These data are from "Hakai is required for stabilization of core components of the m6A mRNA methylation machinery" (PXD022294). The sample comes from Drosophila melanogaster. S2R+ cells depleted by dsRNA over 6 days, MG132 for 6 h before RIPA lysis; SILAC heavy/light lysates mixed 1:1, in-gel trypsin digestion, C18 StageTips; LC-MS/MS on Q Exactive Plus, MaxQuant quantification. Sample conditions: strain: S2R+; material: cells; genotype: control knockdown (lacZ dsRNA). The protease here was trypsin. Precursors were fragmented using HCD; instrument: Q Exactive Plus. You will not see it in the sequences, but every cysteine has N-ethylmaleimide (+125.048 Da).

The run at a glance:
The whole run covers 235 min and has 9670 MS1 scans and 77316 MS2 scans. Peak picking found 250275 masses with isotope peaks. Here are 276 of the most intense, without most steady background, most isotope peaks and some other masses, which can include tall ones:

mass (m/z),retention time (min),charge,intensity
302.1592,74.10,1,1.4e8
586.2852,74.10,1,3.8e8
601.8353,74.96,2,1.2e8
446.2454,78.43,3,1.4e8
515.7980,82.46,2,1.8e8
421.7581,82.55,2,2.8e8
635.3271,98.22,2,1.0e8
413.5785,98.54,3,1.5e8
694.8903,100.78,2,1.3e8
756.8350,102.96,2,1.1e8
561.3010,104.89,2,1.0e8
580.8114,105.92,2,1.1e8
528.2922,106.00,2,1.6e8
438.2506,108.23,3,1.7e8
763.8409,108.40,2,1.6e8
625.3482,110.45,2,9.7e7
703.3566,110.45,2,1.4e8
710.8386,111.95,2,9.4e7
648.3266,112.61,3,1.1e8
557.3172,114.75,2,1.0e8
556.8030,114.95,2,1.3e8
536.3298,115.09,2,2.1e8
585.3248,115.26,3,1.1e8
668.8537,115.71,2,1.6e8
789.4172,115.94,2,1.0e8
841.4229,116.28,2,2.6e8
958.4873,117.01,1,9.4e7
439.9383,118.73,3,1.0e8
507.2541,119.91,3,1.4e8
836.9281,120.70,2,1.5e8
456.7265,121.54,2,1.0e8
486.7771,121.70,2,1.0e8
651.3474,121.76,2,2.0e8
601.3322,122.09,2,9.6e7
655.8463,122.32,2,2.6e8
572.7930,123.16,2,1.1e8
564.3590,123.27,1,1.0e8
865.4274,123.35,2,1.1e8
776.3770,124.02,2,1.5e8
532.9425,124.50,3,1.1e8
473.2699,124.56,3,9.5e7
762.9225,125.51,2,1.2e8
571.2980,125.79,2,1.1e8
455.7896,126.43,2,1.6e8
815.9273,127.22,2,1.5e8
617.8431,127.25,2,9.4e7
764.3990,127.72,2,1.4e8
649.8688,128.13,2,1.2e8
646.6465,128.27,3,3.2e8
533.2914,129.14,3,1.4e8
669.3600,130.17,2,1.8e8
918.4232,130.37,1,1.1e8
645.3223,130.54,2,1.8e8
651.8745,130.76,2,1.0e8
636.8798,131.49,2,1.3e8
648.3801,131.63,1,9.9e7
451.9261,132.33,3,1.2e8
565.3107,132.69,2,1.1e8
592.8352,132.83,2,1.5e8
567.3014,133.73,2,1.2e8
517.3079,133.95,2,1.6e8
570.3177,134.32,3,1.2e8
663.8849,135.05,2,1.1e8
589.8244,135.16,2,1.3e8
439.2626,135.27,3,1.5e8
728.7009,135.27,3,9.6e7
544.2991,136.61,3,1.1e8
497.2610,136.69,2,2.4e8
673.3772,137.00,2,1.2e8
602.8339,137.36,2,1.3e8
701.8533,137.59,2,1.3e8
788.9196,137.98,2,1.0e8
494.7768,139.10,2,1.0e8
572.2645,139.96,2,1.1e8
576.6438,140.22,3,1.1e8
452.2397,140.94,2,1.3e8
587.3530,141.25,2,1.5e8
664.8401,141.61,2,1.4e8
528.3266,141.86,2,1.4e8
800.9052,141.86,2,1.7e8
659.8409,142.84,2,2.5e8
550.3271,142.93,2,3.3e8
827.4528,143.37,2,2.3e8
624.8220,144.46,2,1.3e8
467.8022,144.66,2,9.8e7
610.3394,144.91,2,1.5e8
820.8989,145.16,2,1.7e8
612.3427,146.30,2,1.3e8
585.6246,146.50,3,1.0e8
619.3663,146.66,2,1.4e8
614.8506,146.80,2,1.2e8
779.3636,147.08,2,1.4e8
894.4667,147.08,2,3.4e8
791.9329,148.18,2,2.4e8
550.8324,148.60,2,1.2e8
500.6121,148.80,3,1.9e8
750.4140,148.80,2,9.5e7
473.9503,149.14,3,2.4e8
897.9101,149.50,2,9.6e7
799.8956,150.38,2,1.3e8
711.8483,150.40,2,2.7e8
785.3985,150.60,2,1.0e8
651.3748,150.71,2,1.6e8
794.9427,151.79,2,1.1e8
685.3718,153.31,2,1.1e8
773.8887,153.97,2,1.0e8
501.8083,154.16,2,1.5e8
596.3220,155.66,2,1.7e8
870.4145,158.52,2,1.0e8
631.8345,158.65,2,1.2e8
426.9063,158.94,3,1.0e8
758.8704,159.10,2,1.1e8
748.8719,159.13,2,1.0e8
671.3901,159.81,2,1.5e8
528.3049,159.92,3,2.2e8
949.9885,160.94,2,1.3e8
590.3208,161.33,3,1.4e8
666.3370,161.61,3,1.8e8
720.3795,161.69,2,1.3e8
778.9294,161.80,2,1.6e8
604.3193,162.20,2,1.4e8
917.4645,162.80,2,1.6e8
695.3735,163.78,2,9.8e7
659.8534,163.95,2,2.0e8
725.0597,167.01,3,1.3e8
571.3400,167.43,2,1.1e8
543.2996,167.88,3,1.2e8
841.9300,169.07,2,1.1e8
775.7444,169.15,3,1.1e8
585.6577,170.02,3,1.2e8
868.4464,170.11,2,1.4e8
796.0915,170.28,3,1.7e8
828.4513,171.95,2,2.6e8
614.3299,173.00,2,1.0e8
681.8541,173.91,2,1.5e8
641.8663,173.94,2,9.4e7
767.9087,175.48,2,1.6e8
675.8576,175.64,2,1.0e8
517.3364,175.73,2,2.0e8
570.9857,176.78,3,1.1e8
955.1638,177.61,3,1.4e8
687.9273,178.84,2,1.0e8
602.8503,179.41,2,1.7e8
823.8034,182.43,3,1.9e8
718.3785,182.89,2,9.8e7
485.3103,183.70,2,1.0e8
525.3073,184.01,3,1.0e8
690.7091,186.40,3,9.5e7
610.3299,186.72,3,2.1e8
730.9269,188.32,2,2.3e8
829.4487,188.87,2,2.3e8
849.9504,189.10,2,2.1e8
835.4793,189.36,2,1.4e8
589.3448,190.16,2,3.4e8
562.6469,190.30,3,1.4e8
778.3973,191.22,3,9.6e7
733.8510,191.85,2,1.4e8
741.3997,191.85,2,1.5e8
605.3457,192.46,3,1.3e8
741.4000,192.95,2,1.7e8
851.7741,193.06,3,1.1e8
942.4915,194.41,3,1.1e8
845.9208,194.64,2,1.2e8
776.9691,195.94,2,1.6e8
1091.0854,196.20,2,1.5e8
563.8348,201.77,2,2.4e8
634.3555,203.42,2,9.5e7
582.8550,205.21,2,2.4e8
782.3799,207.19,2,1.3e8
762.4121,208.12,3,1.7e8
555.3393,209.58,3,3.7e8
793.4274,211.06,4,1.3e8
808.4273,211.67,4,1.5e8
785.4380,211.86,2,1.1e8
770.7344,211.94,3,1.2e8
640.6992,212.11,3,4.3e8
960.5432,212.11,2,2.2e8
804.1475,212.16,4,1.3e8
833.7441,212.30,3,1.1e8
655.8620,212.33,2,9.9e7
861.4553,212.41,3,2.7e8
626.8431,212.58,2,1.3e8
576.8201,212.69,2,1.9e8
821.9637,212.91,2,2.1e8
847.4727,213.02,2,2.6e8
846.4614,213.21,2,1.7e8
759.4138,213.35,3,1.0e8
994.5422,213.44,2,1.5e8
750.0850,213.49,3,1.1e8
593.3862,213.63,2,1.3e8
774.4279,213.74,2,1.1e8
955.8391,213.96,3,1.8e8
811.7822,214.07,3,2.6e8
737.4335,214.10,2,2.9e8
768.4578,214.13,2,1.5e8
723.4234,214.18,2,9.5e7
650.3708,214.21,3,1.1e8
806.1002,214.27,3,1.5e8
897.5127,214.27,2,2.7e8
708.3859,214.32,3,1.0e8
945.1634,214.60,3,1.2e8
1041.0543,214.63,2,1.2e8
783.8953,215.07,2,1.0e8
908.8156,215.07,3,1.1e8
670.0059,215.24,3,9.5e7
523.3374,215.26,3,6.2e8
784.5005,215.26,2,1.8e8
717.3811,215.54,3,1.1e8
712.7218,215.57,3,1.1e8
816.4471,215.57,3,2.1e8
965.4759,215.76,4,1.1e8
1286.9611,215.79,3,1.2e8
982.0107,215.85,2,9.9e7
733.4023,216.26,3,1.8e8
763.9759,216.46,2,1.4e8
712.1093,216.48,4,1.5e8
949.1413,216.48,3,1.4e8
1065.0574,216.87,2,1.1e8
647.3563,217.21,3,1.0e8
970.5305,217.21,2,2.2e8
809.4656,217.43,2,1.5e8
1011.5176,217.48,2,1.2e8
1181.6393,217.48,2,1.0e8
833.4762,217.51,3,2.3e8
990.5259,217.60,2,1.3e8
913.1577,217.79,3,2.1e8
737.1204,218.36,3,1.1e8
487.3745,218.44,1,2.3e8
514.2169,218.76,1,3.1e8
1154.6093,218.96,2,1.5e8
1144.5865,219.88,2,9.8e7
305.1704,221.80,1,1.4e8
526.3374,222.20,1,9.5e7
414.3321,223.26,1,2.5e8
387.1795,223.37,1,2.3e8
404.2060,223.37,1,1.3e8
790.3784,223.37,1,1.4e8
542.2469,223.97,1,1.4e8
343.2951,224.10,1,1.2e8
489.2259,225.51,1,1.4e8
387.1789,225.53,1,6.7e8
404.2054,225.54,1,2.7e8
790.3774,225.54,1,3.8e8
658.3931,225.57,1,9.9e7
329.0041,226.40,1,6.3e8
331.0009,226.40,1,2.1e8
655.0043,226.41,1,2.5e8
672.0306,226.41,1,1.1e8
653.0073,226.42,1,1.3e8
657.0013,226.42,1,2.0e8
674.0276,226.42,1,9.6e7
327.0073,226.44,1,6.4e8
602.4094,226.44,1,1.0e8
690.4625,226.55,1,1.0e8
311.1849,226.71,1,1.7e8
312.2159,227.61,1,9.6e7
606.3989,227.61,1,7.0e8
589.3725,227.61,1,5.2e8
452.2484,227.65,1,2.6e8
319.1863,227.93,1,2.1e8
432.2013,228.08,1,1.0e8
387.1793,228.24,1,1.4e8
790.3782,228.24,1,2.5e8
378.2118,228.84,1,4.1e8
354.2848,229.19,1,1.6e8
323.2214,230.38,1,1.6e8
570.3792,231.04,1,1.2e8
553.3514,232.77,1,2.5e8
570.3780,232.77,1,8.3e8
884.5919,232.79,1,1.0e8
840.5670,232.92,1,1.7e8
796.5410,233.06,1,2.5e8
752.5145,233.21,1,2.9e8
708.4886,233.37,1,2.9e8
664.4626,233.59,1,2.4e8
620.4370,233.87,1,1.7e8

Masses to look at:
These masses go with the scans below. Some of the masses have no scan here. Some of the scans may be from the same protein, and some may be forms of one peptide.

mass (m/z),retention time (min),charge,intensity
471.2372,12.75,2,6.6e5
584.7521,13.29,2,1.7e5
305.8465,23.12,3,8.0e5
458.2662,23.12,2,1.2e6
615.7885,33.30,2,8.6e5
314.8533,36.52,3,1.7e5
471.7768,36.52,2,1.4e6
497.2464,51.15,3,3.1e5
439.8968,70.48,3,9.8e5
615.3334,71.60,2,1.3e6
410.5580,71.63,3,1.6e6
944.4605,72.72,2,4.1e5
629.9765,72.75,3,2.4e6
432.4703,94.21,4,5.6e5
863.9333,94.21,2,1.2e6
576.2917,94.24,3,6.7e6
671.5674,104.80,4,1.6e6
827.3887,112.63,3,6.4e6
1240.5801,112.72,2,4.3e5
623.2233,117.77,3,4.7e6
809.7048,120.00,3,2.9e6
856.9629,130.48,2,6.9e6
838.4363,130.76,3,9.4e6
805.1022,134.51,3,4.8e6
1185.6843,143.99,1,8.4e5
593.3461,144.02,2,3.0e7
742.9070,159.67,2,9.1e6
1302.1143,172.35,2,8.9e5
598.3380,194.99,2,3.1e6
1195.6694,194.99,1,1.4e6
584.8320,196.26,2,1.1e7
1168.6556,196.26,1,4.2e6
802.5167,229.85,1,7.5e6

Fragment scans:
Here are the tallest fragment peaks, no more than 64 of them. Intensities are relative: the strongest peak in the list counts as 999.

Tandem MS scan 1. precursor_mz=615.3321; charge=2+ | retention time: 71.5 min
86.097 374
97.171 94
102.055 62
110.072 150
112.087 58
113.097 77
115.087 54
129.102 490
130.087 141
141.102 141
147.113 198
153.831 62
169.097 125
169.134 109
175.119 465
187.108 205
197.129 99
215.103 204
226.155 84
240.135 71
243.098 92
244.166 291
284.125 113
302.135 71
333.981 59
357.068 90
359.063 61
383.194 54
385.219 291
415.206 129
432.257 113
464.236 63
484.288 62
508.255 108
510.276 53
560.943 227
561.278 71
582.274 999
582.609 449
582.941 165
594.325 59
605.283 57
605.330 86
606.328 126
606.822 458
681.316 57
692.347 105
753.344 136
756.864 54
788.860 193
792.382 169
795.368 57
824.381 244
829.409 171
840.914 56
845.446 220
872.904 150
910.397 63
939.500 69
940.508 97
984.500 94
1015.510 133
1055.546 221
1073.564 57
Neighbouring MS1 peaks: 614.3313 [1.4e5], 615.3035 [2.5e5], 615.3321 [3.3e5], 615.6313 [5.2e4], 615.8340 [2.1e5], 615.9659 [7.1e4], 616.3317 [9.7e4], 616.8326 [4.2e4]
Identified fragments: y1 (175.119), prec-17^2 (606.822), imm(L/I) (86.097), b3 (385.219), b10 (1055.546), y8 (845.446), prec-18^2 (606.328), b4 (484.288), imm(R-17) (112.087), y10 (1073.564)
ID: RIDVLTAGNDR
Estimated probability: 0.99
From: Protein lava lamp (lva, Q8MSS1)

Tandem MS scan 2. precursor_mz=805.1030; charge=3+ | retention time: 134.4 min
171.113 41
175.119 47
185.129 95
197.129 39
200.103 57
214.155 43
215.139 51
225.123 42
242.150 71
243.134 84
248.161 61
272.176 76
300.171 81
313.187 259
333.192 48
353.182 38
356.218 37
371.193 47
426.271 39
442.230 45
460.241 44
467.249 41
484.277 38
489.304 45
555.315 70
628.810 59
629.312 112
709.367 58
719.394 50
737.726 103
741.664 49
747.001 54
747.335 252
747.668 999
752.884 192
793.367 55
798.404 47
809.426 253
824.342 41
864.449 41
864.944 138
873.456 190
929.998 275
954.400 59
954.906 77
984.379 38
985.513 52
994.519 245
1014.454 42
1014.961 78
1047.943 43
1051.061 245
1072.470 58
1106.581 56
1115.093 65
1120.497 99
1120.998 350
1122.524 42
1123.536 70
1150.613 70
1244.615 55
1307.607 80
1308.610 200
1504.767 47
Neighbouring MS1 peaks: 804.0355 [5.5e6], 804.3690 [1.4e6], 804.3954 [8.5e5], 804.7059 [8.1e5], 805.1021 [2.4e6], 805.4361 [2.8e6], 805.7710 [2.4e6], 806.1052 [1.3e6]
Identified fragments: y16^2 (929.998), b3 (313.187), y14^2 (809.426), y17^2 (994.519), y18^2 (1051.061), y13^2 (752.884), y15^2 (873.456), y15-17^2 (864.944), b2 (185.129), b5 (555.315), y20^2 (1150.613), y19^2 (1115.093), y2 (248.161), y12^2 (709.367), y19-17^2 (1106.581), y17-18^2 (985.513), y6 (719.394), y13 (1504.767), internal QLE (371.193), internal AQLE (442.230), y4 (489.304), y15-18^2 (864.449), b4 (426.271), internal QLEL (484.277), internal QLE-18 (353.182), internal LEL (356.218)
ID: IAQLELQLSNAEQQKTELQTK
Estimated probability: 0.99
From: Protein lava lamp (lva, Q8MSS1)

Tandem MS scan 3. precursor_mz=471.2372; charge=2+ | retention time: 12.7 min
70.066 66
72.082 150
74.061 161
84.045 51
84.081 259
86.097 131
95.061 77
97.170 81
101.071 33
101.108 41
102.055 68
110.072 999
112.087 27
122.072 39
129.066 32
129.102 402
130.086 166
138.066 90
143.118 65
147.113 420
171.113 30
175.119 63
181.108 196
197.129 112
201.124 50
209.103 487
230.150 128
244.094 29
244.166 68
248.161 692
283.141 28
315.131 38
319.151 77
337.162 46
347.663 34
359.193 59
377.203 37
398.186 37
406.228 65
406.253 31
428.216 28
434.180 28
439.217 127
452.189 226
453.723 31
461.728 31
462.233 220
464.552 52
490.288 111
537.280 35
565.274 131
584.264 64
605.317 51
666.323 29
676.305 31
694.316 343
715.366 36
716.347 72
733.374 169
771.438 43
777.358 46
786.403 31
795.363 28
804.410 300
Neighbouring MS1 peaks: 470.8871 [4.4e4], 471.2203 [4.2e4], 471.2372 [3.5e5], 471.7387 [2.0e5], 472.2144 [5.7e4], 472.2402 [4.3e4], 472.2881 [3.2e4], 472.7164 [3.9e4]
Identified fragments: imm(H) (110.072), y2 (248.161), b2 (209.103), y1 (147.113), y1-18 (129.102), b6 (694.316), y7 (804.410), imm(K-17) (84.081), b4 (452.189), prec-18^2 (462.233), a2 (181.108), y6 (733.374), y1-17 (130.086), imm(T) (74.061), b5 (565.274), imm(L/I) (86.097), y2-18 (230.150), y4 (490.288), b3-18 (319.151), y6-17 (716.347), imm(E) (102.055), y3-18 (359.193), imm(E-18) (84.045), y5 (605.317), b7-18 (777.358), b3 (337.162), imm(K) (101.108), internal AQD (315.131), b7^2 (398.186), y3 (377.203), y6-18 (715.366), a5 (537.280), b6^2 (347.663), imm(Q) (101.071), y7-18 (786.403), b6-18 (676.305), a6 (666.323), internal QD (244.094), internal AQDL (428.216), b4-18 (434.180), b7 (795.363), b5^2 (283.141)
ID: HAQDLETK
Estimated probability: 0.99
From: Protein lava lamp (lva, Q8MSS1)

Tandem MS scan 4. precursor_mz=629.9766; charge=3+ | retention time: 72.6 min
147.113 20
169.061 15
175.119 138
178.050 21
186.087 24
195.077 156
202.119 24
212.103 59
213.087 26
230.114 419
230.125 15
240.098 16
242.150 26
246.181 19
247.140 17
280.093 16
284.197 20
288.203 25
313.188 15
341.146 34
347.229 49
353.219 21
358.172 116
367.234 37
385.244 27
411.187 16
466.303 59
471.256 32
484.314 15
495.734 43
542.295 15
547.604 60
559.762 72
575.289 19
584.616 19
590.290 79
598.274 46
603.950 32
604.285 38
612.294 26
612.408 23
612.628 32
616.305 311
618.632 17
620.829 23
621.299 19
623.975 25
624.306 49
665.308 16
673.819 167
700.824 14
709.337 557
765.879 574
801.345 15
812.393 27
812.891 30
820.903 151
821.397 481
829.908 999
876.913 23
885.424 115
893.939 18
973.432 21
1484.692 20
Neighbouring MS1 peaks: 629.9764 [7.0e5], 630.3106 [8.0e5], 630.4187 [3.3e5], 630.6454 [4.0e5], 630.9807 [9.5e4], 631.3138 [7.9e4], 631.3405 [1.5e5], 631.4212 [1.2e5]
Identified fragments: y14^2 (829.908), y13^2 (765.879), y12^2 (709.337), y14-17^2 (821.397), b2 (230.114), y10^2 (616.305), y11^2 (673.819), y14-18^2 (820.903), y1 (175.119), b3 (358.172), y15-17^2 (885.424), y9^2 (559.762), b2-18 (212.103), prec-17^3 (624.306), y8^2 (495.734), b3-17 (341.146), b4 (471.256), internal QL (242.150), b2-17 (213.087), prec-18^3 (623.975), a2 (202.119), internal AN (186.087), y8-17 (973.432), y4 (575.289), y15^2 (893.939), y11-17^2 (665.308), b5 (542.295), y6-17 (801.345), internal QLA (313.188), y12-17^2 (700.824)
ID: TQQLADIQTANEERDR
Estimated probability: 0.99
From: Protein lava lamp (lva, Q8MSS1)

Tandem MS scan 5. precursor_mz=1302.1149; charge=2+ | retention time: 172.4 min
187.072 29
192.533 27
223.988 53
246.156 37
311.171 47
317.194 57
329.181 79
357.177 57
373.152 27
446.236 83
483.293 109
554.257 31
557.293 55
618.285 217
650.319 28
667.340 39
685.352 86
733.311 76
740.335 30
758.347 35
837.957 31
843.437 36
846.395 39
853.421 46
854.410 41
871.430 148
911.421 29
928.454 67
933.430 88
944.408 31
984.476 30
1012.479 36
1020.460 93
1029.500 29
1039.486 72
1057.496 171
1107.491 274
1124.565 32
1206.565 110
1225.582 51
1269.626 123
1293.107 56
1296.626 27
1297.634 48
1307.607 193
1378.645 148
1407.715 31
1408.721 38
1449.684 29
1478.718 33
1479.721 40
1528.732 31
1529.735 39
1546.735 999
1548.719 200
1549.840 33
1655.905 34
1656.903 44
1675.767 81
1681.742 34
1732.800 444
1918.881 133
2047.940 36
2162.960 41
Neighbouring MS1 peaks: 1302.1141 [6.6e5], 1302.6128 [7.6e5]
Identified fragments: y16 (1546.735), y18 (1732.800), y11 (1107.491), y6 (618.285), y13 (1307.607), b9 (1057.496), b7 (871.430), y14 (1378.645), y19 (1918.881), y12 (1206.565), y10 (1020.460), y9 (933.430), b6 (685.352), y4 (446.236), y17 (1675.767), b3 (329.181), y7 (733.311), b9-18 (1039.486), b8 (928.454), y3 (317.194), internal QLD (357.177), prec-18^2 (1293.107), b5 (557.293), b11 (1225.582), b3-18 (311.171), b7-18 (853.421), b7-17 (854.410), b14-17 (1479.721), y8 (846.395), b6-18 (667.340), y16-18 iso1 (1529.735), y2 (246.156), a7 (843.437), b14-18 (1478.718), y16-18 (1528.732), b8-17 (911.421), a9 (1029.500), internal GE (187.072), y15 (1449.684), internal WGE (373.152), b12 (1296.626)
ID: LSQLDQWGEPAATVSSSLDGDEAAR
Estimated probability: 0.99
From: Protein lava lamp (lva, Q8MSS1)

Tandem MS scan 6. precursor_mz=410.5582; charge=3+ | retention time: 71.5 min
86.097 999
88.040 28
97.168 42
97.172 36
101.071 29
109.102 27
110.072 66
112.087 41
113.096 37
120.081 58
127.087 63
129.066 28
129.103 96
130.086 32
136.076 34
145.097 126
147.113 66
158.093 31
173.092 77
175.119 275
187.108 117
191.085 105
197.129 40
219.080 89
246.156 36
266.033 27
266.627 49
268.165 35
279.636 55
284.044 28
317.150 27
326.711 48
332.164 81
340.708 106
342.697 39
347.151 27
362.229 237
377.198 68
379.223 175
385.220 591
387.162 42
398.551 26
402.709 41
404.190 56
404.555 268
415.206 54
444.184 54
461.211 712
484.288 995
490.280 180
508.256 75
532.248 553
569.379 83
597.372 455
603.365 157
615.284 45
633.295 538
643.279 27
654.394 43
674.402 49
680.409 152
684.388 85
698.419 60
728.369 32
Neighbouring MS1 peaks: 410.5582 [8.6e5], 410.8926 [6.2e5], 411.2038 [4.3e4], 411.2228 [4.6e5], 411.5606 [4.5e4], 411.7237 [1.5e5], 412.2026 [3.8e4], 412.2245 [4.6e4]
Same neutral mass as scan 1, in a different charge state and at about the same time. The peaks in common include that scan's b3, b4 and y1.
Identified fragments: imm(L/I) (86.097), b4 (484.288), y4 (461.211), b3 (385.220), y5 (532.248), y6 (633.295), b5 (597.372), y1 (175.119), prec-18^3 (404.555), b6-18 (680.409), internal TA-28 (145.097), b6-18^2 (340.708), a5 (569.379), internal TA (173.092), b2-17^2 (127.087), b6 (698.419), y3 (404.190), y4-17 (444.184), y5^2 (266.627), y6-18 (615.284), y3-17 (387.162), imm(R-17) (112.087), y7-18 (728.369), y1-17 (158.093), internal AG-28 (101.071), internal AG (129.066), imm(D) (88.040), y6^2 (317.150)
ID: RIDVLTAGNDR
Estimated probability: 0.99
From: Protein lava lamp (lva, Q8MSS1)
Looks chimeric with: M[Oxidation]AILMAR, charge 2, m/z 411.22; its peaks: b2 (219.080), y2 (246.156), b3 (332.164), y3 (377.198), y4 (490.280), y5 (603.365), y6 (674.402)

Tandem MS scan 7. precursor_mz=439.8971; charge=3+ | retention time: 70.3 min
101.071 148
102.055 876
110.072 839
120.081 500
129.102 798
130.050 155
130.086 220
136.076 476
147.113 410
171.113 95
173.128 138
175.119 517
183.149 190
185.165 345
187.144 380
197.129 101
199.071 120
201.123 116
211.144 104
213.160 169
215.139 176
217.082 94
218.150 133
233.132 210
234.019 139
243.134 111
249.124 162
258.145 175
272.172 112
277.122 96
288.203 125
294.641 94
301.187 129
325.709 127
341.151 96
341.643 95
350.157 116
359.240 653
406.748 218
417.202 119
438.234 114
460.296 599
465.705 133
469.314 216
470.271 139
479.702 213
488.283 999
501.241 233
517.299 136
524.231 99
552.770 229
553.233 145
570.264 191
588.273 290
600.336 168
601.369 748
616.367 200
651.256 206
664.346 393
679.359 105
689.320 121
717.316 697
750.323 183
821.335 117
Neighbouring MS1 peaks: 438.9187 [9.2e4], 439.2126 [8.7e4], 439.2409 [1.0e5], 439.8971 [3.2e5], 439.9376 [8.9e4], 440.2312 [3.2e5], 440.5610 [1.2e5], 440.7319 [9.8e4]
Identified fragments: y4 (488.283), imm(E) (102.055), y5 (601.369), b6 (717.316), y3 (359.240), y1 (175.119), b5 (588.273), b4 (501.241), b5-18 (570.264), imm(Q) (101.071), y4-18 (470.271), y5^2 (301.187), y2 (288.203), a6 (689.320), b6-18^2 (350.157), b5^2 (294.641)
ID: TRDQSELEALR
Estimated probability: 0.99
From: Protein lava lamp (lva, Q8MSS1)

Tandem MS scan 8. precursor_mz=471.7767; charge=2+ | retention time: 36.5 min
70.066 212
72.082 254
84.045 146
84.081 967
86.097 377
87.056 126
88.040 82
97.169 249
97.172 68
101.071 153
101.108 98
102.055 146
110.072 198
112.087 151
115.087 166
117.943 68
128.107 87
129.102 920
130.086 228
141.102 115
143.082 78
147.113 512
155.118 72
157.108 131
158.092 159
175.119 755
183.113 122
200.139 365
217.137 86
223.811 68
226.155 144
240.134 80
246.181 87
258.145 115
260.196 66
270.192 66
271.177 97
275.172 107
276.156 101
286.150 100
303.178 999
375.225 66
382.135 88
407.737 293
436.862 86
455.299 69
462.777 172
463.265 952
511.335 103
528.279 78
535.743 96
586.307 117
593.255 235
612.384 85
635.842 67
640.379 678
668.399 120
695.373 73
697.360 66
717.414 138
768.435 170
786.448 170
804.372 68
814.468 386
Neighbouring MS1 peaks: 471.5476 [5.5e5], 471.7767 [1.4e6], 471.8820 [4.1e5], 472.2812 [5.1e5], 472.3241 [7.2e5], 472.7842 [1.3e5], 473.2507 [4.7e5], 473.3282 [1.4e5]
Identified fragments: y2 (303.178), prec-17^2 (463.265), y1 (175.119), b5 (640.379), imm(L/I) (86.097), prec-18^2 (462.777), b6 (768.435), y6 (786.448), y1-17 (158.092), imm(Q) (101.071), imm(R-17) (112.087), imm(E-18) (84.045), imm(E) (102.055), y1-18 (157.108), b4 (511.335), y2-17 (286.150), a5 (612.384), y4-17 (528.279), b2 (270.192)
ID: RLQLEQR
Estimated probability: 0.99
From: Protein lava lamp (lva, Q8MSS1)

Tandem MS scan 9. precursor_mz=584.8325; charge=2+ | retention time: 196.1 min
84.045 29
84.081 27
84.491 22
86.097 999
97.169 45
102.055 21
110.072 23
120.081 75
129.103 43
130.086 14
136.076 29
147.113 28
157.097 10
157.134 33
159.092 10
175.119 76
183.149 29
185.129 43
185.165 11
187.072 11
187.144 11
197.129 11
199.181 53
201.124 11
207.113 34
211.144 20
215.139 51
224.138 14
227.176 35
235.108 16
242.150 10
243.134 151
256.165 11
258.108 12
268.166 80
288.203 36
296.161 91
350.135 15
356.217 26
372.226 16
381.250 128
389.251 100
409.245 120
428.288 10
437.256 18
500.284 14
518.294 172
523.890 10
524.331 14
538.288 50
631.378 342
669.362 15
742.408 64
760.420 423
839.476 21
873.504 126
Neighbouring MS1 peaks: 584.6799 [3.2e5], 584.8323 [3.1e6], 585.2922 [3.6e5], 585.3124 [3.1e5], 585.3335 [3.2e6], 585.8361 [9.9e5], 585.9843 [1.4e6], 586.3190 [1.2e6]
Identified fragments: imm(L/I) (86.097), y6 (760.420), y5 (631.378), y4 (518.294), internal IE (243.134), a4 (381.250), y7 (873.504), b4 (409.245), y3 (389.251), b3 (296.161), a3 (268.166), y1 (175.119), y6-18 (742.408), internal II-28 (199.181), internal TL (215.139), b5 (538.288), internal AI (185.129), y2 (288.203), internal II (227.176), internal AI-28 (157.134), a1 (84.045), internal IIE (356.217), imm(E) (102.055), y7^2 (437.256), y3-17 (372.226), y4-18 (500.284), internal TL-28 (187.144), internal TL-18 (197.129)
ID: [Gln->pyro-Glu]-QAIIELETLR
Estimated probability: 0.99
From: Protein lava lamp (lva, Q8MSS1)

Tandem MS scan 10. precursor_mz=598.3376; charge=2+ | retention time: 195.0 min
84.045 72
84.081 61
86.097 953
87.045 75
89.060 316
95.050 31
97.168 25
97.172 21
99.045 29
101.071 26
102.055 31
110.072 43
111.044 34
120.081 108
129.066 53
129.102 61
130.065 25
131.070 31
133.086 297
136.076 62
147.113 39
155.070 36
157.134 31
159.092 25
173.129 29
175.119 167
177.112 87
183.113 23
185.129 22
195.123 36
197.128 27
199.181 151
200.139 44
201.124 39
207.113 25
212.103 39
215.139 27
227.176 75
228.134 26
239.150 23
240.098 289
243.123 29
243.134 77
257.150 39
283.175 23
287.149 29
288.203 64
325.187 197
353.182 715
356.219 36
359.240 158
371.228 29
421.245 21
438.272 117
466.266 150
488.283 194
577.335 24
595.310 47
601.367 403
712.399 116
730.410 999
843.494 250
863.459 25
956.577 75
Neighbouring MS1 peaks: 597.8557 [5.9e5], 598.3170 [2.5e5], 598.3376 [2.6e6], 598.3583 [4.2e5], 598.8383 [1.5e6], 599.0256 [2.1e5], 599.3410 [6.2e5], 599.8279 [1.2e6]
Identified fragments: y6 (730.410), imm(L/I) (86.097), b3 (353.182), y5 (601.367), b2 (240.098), y7 (843.494), a3 (325.187), y4 (488.283), y1 (175.119), y3 (359.240), internal LI-28 (199.181), b4 (466.266), a4 (438.272), y6-18 (712.399), internal IE (243.134), internal LI (227.176), y8 (956.577), a1 (84.045), y2 (288.203), b5 (595.310), a2 (212.103), internal LIE (356.219), imm(E) (102.055), internal AL-28 (157.134), internal IE-28 (215.139), imm(Q) (101.071), internal AL (185.129)
ID: [Gln->pyro-Glu]-QQLIELEALR
Estimated probability: 0.99
From: Protein lava lamp (lva, Q8MSS1)

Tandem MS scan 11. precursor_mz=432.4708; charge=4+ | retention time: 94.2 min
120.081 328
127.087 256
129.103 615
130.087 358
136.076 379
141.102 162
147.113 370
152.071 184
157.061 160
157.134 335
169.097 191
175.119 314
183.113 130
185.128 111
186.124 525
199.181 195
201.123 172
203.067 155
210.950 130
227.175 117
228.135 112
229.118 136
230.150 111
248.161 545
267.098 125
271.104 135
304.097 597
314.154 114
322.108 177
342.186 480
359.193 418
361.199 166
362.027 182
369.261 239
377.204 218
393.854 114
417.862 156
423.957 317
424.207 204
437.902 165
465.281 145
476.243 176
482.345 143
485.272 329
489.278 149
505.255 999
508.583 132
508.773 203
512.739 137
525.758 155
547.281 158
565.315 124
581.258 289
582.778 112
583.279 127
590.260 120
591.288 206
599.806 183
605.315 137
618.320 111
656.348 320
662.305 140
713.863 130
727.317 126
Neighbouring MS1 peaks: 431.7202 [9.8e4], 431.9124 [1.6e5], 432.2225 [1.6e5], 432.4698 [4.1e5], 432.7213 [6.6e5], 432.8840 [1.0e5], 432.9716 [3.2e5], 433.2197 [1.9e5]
Relative to scan 3, this peptide measures about 785.39 Da heavier. Recurring here: scan 3's y1, y2, y3 and y5.
Identified fragments: y13^3 (505.255), y1-18 (129.103), y2 (248.161), a2 (186.124), y3-18 (359.193), y1 (147.113), y1-17 (130.087), y11^2 (656.348), y3 (377.204), y10-17^2 (591.288), y10^2 (599.806), y12^3 (476.243), y11^3 (437.902), y5 (605.315), y12^2 (713.863), y2-18 (230.150)
ID: NVSDLEKHAQDLETK
Estimated probability: 0.99
From: Protein lava lamp (lva, Q8MSS1)

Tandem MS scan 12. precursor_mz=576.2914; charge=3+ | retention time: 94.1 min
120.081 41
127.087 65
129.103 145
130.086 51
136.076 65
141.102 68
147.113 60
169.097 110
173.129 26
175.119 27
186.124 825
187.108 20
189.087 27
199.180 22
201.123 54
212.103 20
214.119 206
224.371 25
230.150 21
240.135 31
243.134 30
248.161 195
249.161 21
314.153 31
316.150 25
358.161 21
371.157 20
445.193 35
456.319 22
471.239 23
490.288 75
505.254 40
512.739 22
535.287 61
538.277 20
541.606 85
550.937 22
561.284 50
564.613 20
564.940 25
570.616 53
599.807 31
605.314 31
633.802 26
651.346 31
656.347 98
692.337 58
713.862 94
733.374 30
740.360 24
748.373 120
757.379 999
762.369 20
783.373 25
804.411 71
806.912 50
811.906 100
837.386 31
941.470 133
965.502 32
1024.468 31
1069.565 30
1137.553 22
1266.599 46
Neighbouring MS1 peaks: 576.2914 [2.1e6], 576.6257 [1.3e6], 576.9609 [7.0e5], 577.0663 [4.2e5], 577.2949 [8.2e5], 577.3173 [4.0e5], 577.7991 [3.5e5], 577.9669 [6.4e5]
Same neutral mass as scan 11, at another charge and at about the same time. The peaks in common include that scan's y1, y2, y5, y10^2, y11^2, y12^2 and y13^3.
Identified fragments: y13^2 (757.379), a2 (186.124), b2 (214.119), y2 (248.161), y1-18 (129.103), y8 (941.470), y13-18^2 (748.373), internal VS-18 (169.097), y11^2 (656.347), y12^2 (713.862), y4 (490.288), y7 (804.411), y9^2 (535.287), y1 (147.113), prec-17^3 (570.616), y1-17 (130.086), y14^2 (806.912), y13^3 (505.254), internal SDLE (445.193), y10^2 (599.807), y5 (605.314), y6 (733.374), internal LE (243.134), y9 (1069.565), internal SDL (316.150), b13^2 (740.360), y8^2 (471.239), internal DLE (358.161), y2-18 (230.150), y14^3 (538.277), internal VS (187.108)
ID: NVSDLEKHAQDLETK
Estimated probability: 0.99
From: Protein lava lamp (lva, Q8MSS1)

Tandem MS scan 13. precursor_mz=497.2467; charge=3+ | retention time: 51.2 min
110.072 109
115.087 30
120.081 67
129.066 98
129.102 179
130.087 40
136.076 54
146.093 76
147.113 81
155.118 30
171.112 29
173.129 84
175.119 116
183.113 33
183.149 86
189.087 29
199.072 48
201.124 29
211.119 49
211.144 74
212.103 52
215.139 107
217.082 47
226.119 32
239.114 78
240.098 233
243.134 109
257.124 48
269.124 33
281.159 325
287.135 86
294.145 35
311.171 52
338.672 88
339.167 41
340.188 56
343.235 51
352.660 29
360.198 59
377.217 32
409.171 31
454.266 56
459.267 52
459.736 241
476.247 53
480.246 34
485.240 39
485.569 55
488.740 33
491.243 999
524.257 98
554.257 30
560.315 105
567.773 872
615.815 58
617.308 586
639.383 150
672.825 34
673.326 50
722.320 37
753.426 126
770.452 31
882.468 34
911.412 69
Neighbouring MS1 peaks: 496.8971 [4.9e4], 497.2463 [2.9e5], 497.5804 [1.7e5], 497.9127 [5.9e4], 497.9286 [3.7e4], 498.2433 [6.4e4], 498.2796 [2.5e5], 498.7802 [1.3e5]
Identified fragments: prec-18^3 (491.243), y9^2 (567.773), y10^2 (617.308), y4^2 (281.159), y7^2 (459.736), b2-17 (240.098), y1 (175.119), internal EL (243.134), internal EL-28 (215.139), y8^2 (524.257), y5^2 (338.672), b2-18 (239.114), b8-18 (911.412), y11-17^2 iso1 (673.326), b2 (257.124), internal SE-18 (199.072), internal SE (217.082), b3-17 (339.167), y11-17^2 (672.825), b5-18 (554.257), internal SE-28 (189.087)
ID: QQVSELEDERTR
Estimated probability: 0.99
From: Protein lava lamp (lva, Q8MSS1)

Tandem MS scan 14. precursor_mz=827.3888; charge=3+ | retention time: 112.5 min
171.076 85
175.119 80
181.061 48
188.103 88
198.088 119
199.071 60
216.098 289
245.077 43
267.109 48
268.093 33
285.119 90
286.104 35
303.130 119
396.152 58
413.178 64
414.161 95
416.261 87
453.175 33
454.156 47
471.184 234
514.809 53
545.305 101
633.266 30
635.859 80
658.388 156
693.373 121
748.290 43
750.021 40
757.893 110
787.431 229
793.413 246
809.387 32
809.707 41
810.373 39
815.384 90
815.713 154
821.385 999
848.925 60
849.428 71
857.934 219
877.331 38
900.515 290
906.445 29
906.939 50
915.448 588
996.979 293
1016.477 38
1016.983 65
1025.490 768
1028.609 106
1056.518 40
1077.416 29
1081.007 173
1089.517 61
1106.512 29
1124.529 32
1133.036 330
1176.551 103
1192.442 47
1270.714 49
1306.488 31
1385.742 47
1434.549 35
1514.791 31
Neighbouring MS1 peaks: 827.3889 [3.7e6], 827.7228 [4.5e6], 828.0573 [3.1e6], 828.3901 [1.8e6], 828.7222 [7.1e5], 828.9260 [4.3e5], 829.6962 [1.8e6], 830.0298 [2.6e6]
Identified fragments: prec-18^3 (821.385), y17^2 (1025.490), y15^2 (915.448), y19^2 (1133.036), y16^2 (996.979), y7 (900.515), b2 (216.098), y13^2 (793.413), b5-17 (471.184), y6 (787.431), y14^2 (857.934), y18-17^2 (1081.007), y5 (658.388), y11^2 (693.373), b3 (303.130), b2-18 (198.088), y12^2 (757.893), y8 (1028.609), y20^2 (1176.551), y4 (545.305), b4-17 (414.161), b3-18 (285.119), a2 (188.103), y3 (416.261), y1 (175.119), y10^2 (635.859), y14-17^2 (849.428), y17-17^2 (1016.983), b4-18 (413.178), y18^2 (1089.517), b2-17 (199.071), y14-18^2 (848.925), y8^2 (514.809), y15-17^2 (906.939), y10 (1270.714), b11-18 (1192.442), y11 (1385.742), b7-18 (748.290), internal DE (245.077), b8-18 (877.331), y17-18^2 (1016.477), b3-17 (286.104), b13-18 (1434.549), y19-17^2 (1124.529), y12 (1514.791), b12-18 (1306.488), b6-18 (633.266), y15-18^2 (906.445), b10-18 (1077.416)
ID: QSSQGYDEAEDNQKLELQ[Deamidated]QLR
Estimated probability: 0.95
From: Protein lava lamp (lva, Q8MSS1)

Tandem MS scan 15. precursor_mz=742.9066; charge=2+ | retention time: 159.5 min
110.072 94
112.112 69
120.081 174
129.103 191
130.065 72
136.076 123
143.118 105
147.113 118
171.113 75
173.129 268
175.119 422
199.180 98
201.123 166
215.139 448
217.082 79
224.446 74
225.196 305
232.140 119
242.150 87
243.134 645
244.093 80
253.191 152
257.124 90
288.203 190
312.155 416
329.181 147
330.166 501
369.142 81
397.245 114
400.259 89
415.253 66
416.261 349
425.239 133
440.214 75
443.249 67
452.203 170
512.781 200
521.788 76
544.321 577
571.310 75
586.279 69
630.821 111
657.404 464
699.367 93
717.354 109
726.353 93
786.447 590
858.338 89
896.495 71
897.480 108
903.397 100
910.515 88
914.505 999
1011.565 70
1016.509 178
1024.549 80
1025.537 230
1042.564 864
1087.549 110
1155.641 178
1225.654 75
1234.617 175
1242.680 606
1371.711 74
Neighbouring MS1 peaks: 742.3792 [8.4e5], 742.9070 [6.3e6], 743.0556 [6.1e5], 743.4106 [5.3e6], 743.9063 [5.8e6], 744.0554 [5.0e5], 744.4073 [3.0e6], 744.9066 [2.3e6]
Identified fragments: y7 (914.505), y8 (1042.564), b2 (243.134), y10 (1242.680), y6 (786.447), y4 (544.321), b3 (330.166), y5 (657.404), a2 (215.139), y1 (175.119), b3-18 (312.155), y3 (416.261), internal SL-28 (173.129), y8-17 (1025.537), y8-18^2 (512.781), y2 (288.203), y9 (1155.641), internal SL (201.123), internal SLQ (329.181), b4-18 (425.239), y7-17 (897.480), b6 (699.367), internal QQ (257.124), internal LQ (242.150), y8-18 (1024.549), internal ES (217.082), y8^2 (521.788), b5 (571.310), y10-17 (1225.654), y11 (1371.711), y7-18 (896.495), b4 (443.249), a4 (415.253)
ID: IESLQQEIQQLR
Estimated probability: 0.99
From: Protein lava lamp (lva, Q8MSS1)

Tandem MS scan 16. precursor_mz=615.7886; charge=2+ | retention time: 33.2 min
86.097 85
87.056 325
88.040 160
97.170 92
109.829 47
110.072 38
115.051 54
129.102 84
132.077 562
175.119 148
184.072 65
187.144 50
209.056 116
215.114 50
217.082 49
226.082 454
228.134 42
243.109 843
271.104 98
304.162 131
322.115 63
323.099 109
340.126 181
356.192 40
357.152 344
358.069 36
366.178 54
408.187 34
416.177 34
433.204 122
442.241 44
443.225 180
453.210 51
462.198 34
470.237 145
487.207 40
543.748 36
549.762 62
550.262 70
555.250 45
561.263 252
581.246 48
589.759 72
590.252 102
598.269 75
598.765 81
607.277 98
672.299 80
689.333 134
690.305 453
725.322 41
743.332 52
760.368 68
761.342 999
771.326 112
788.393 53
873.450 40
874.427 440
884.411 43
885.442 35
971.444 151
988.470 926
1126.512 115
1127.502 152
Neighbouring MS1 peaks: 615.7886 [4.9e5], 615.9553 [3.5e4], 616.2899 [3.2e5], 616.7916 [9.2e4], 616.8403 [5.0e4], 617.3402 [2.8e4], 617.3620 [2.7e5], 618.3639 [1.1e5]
Identified fragments: y6 (761.342), y8 (988.470), b2 (243.109), b2-17 (226.082), y5 (690.305), y7 (874.427), b3 (357.152), a1 (87.056), y4 (561.263), b3-17 (340.126), y8-17 (971.444), y1 (175.119), b4 (470.237), y2 (304.162), y3 (433.204), prec-17^2 (607.277), imm(L/I) (86.097), y5-18 (672.299), y9-18^2 iso1 (550.262), y9-18^2 (549.762), y6-18 (743.332), b4-17 (453.210), a2 (215.114), a4 (442.241), internal NL (228.134), internal QNL (356.192), y3-17 (416.177)
ID: NQNLAEQEER
Estimated probability: 0.99
From: Protein lava lamp (lva, Q8MSS1)

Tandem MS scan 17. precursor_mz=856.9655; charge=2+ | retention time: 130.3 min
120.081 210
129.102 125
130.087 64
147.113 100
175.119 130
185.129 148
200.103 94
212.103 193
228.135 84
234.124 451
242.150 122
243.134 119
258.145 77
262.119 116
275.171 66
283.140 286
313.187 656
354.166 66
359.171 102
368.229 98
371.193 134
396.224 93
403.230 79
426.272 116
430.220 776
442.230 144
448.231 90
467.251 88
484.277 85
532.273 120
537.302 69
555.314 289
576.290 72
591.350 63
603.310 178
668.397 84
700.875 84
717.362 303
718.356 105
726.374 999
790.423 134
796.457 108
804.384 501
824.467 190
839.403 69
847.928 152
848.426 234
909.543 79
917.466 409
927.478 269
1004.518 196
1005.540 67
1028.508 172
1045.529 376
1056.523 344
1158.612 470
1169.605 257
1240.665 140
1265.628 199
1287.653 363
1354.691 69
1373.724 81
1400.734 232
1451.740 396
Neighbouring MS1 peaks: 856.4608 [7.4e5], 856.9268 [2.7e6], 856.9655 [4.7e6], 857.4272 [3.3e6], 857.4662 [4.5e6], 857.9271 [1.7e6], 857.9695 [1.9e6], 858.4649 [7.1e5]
Relative to scan 2, this peptide measures about 700.37 Da lighter. Shared peaks include that scan's b2, b3, b4 and b5. Moved by the same mass, divided by the ion's charge: scan 2's y13 to 804.384 (y7 here), y18^2 to 700.875 (y12^2 here).
Identified fragments: b3 (313.187), y7 (804.384), y10 (1158.612), y8 (917.466), y9 (1045.529), y11 (1287.653), b5 (555.314), y12 (1400.734), y5 (603.310), y9-17 (1028.508), b2 (185.129), internal AQLE (442.230), internal QLE (371.193), y1-18 (129.102), internal QL (242.150), y4 (532.273), internal LE (243.134), b4 (426.272), b7 (796.457), y1 (147.113), internal AQ (200.103), internal QLEL (484.277), b6 (668.397), y12^2 (700.875), y3 (403.230), b8 (909.543), y2-17 (258.145), b5-18 (537.302), y2 (275.171), y1-17 (130.087)
ID: IAQLELQLSNAEQQK
Estimated probability: 0.99
From: Protein lava lamp (lva, Q8MSS1)

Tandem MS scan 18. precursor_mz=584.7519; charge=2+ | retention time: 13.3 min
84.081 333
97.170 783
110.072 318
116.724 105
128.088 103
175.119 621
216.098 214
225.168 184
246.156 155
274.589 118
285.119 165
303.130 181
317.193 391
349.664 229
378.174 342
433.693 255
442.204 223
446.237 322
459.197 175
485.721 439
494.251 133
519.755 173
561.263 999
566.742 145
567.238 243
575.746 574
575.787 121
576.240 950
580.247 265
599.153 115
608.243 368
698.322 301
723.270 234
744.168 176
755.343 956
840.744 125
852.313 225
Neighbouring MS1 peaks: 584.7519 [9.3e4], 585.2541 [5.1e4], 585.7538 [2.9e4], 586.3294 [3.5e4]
Identified fragments: y5 (561.263), y7 (755.343), prec-17^2 (576.240), y1 (175.119), prec-18^2 (575.746), y9^2 (485.721), y3 (317.193), b6 (608.243), y7^2 (378.174), y4 (446.237), imm(H) (110.072), y6 (698.322), a6 (580.247), y8-17^2 (433.693), b7 (723.270), y6^2 (349.664), b8 (852.313), y8^2 (442.204), internal SQ (216.098), internal SSQ (303.130), internal SSQ-18 (285.119), y2 (246.156)
ID: [Gln->pyro-Glu]-QSSQGHDEAAR
Estimated probability: 0.99
From: Protein lava lamp (lva, Q8MSS1)

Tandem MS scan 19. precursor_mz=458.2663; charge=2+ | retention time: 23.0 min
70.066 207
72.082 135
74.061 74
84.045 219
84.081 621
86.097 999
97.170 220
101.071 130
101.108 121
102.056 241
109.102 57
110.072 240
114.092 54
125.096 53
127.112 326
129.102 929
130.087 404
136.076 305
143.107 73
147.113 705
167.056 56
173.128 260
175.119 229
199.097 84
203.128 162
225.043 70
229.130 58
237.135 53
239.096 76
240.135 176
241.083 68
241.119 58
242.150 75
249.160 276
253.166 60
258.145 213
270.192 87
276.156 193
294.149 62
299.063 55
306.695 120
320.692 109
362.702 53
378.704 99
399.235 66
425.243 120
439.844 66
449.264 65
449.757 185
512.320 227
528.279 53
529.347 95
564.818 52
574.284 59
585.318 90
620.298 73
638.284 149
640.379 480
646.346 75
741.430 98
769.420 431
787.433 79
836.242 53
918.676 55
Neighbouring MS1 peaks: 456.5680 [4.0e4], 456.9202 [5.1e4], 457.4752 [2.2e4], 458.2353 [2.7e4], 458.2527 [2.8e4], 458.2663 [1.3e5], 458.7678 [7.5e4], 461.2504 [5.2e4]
Identified fragments: imm(L/I) (86.097), y1-18 (129.102), y1 (147.113), imm(K-17) (84.081), b5 (640.379), b6 (769.420), y1-17 (130.087), imm(E) (102.056), b4 (512.320), imm(E-18) (84.045), y2-18 (258.145), y2 (276.156), prec-17^2 (449.757), imm(Q) (101.071), imm(K) (101.108), b5^2 (320.692), a6 (741.430), b2 (270.192), y5 (646.346), b3 (399.235), prec-18^2 (449.264), b2-17 (253.166)
ID: IRELQEK
Estimated probability: 0.98
From: Protein lava lamp (lva, Q8MSS1)

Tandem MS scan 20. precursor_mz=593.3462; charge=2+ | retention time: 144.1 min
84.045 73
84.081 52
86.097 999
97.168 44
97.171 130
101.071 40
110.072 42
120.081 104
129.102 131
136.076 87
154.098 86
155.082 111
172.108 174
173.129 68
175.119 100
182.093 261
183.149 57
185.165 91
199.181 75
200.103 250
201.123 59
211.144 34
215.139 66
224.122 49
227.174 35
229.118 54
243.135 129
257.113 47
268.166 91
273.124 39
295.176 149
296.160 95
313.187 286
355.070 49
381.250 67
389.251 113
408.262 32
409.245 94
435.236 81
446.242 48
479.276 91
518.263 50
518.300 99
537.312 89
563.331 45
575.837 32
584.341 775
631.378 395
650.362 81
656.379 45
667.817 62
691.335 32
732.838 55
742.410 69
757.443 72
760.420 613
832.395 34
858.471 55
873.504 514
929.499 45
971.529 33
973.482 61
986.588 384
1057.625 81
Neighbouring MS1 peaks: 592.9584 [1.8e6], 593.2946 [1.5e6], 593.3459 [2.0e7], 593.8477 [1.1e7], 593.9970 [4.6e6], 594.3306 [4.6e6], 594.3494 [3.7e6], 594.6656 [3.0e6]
Against scan 9, this peptide measures about 17.03 Da heavier. The peaks in common include scan 9's y1, y3, y5, y6 and y7. Moved by the same mass: scan 9's b3 to 313.187.
Identified fragments: imm(L/I) (86.097), prec-18^2 (584.341), y6 (760.420), y7 (873.504), y5 (631.378), y8 (986.588), b3 (313.187), b2-18 (182.093), b2 (200.103), a2 (172.108), b3-18 (295.176), internal IE (243.135), y3 (389.251), y1 (175.119), b3-17 (296.160), b4-17 (409.245), y9 (1057.625), internal II-28 (199.181), imm(E-18) (84.045), y6-18 (742.410), internal TL (215.139), a1 (101.071), internal II (227.174), b4-18 (408.262)
ID: QAIIELETLR
Estimated probability: 0.99
From: Protein lava lamp (lva, Q8MSS1)

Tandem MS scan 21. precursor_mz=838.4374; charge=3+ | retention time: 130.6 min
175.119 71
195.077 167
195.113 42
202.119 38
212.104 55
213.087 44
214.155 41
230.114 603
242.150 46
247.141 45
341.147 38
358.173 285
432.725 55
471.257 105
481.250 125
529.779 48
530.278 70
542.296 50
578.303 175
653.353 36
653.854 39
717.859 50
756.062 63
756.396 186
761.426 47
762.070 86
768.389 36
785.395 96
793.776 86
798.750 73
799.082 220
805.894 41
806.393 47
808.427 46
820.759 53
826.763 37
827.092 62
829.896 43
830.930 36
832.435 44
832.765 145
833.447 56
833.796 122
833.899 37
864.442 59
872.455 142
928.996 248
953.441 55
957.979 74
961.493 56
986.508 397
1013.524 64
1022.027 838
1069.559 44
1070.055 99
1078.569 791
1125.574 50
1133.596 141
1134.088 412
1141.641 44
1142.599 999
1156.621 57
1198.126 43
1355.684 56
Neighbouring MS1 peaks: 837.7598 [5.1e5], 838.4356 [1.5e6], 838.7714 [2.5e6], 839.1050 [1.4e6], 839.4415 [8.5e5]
Against scan 4, the neutral mass is about 625.38 Da heavier. Recurring here: that scan's b2, b3, b4 and b5. Moved by the same mass, divided by the ion's charge: scan 4's y8^2 to 808.427 (y14^2 here), y9^2 to 872.455 (y15^2 here), y10^2 to 928.996 (y16^2 here), y11^2 to 986.508 (y17^2 here), y12^2 to 1022.027 (y18^2 here).
Identified fragments: y20^2 (1142.599), y18^2 (1022.027), y19^2 (1078.569), b2 (230.114), y20-17^2 (1134.088), y17^2 (986.508), b3 (358.173), y16^2 (928.996), prec-17^3 (832.765), y15^2 (872.455), y20-18^2 (1133.596), b4 (471.257), y19-17^2 (1070.055), y20^3 (762.070), y18-17^2 (1013.524), b2-18 (212.104), b5 (542.296), y14^2 (808.427), internal QL (242.150), b2-17 (213.087), prec-18^3 (832.435), y19-18^2 (1069.559), y21-17^2 (1198.126), internal QL-28 (214.155), a2 (202.119), b3-17 (341.147)
ID: TQQLADIQTANEERDRLAALEK
Estimated probability: 0.90
From: Protein lava lamp (lva, Q8MSS1)

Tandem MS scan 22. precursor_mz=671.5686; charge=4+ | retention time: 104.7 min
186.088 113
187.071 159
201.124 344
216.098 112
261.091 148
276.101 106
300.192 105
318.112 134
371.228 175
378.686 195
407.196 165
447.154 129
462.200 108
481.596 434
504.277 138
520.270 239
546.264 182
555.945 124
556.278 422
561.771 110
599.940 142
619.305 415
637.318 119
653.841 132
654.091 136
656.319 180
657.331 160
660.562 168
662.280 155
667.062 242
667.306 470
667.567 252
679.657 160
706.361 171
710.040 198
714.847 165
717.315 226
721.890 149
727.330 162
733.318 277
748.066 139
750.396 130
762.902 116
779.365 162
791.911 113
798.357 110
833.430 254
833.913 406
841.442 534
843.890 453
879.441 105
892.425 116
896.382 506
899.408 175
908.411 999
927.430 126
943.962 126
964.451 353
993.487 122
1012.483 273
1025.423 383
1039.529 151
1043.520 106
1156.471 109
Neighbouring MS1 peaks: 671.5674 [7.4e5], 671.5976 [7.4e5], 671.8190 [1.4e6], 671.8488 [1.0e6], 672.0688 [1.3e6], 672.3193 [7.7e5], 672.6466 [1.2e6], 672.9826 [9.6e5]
Identified fragments: prec-17^4 (667.306), y5 (619.305), b16^2 (964.451), prec-18^4 (667.062), b6 (717.315), y6^2 (378.686), y16^3 (656.319), y7^2 (407.196), b18^3 (727.330), y4 (504.277), y15^2 (927.430), y11^3 (462.200)
ID: TRDQSELEALRQSCQGHDETVR
Estimated probability: 0.90
From: Protein lava lamp (lva, Q8MSS1)
Looks chimeric with: DAMEYAAESCK, charge 2, m/z 671.77; its peaks: b2 (187.071), b3 (318.112), b4 (447.154), y5 (662.280), y6 (733.318), y7 (896.382), y8 (1025.423), y9 (1156.471)

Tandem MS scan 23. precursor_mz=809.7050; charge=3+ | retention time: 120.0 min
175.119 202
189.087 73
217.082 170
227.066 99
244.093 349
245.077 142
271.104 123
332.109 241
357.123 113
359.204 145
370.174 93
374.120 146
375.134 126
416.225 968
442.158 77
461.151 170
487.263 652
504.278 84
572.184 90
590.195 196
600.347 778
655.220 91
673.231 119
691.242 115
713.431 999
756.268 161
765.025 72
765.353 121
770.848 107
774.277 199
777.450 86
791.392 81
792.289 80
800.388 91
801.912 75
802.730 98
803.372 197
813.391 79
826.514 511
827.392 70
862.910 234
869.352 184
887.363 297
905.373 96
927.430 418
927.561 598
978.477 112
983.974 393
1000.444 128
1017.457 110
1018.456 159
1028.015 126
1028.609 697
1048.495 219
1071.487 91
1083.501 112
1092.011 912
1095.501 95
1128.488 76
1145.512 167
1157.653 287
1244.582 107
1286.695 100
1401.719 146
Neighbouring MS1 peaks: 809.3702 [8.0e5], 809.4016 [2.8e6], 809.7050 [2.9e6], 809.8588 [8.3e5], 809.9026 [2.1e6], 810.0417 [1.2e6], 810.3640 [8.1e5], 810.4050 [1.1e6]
Identified fragments: y18^2 (1092.011), y15^2 (927.430), y16^2 (983.974), b2 (244.093), y14^2 (862.910), y17^2 (1048.495), y1 (175.119), prec-18^3 (803.372), y18-17^2 (1083.501), y12^2 (770.848), b2-17 (227.066), y6-17^2 (370.174), y4 (504.278), y7 (813.391), b4-18 (442.158), y13^2 (827.392)
ID: DQSELEALRQSCQGHDETVR picked at isotope +1
Estimated probability: 0.95
From: Protein lava lamp (lva, Q8MSS1)

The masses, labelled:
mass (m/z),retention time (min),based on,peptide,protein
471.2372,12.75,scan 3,HAQDLETK,lva
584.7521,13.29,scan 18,[Gln->pyro-Glu]-QSSQGHDEAAR,lva
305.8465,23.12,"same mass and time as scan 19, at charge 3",IRELQEK,lva
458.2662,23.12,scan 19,IRELQEK,lva
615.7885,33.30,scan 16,NQNLAEQEER,lva
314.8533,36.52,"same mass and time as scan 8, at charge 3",RLQLEQR,lva
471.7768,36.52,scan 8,RLQLEQR,lva
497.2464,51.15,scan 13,QQVSELEDERTR,lva
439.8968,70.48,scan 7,TRDQSELEALR,lva
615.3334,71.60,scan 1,RIDVLTAGNDR,lva
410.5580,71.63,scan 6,RIDVLTAGNDR,lva
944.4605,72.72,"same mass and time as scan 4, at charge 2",TQQLADIQTANEERDR,lva
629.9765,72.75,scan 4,TQQLADIQTANEERDR,lva
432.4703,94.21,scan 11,NVSDLEKHAQDLETK,lva
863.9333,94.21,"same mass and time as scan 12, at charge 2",NVSDLEKHAQDLETK,lva
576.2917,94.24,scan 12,NVSDLEKHAQDLETK,lva
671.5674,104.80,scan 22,TRDQSELEALRQSCQGHDETVR,lva
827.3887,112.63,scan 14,QSSQGYDEAEDNQKLELQ[Deamidated]QLR,lva
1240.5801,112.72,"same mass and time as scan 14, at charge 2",QSSQGYDEAEDNQKLELQ[Deamidated]QLR,lva
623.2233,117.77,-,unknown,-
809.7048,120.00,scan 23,DQSELEALRQSCQGHDETVR picked at isotope +1,lva
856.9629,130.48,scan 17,IAQLELQLSNAEQQK,lva
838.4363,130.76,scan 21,TQQLADIQTANEERDRLAALEK,lva
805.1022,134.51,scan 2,IAQLELQLSNAEQQKTELQTK,lva
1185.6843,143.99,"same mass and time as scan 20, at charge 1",QAIIELETLR,lva
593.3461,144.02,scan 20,QAIIELETLR,lva
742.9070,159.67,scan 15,IESLQQEIQQLR,lva
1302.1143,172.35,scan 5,LSQLDQWGEPAATVSSSLDGDEAAR,lva
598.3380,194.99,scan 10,[Gln->pyro-Glu]-QQLIELEALR,lva
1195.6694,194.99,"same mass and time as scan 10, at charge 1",[Gln->pyro-Glu]-QQLIELEALR,lva
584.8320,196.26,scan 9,[Gln->pyro-Glu]-QAIIELETLR,lva
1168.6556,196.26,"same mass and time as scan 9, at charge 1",[Gln->pyro-Glu]-QAIIELETLR,lva
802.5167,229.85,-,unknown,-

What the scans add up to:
- Scans 1, 2, 3, 4, 5, 6, 7, 8, 9, 10, 11, 12, 13, 14, 15, 16, 17, 18, 19, 20, 21, 22 and 23: 20 peptides of Protein lava lamp (lva, Q8MSS1). These scans cover residues 1792-1806, 1811-1827, 1839-1860, 1955-1975, 2043-2053, 2072-2127, 2137-2157, 2168-2189, 2207-2216, 2228-2238 and 2256-2265 of its 2779 residues.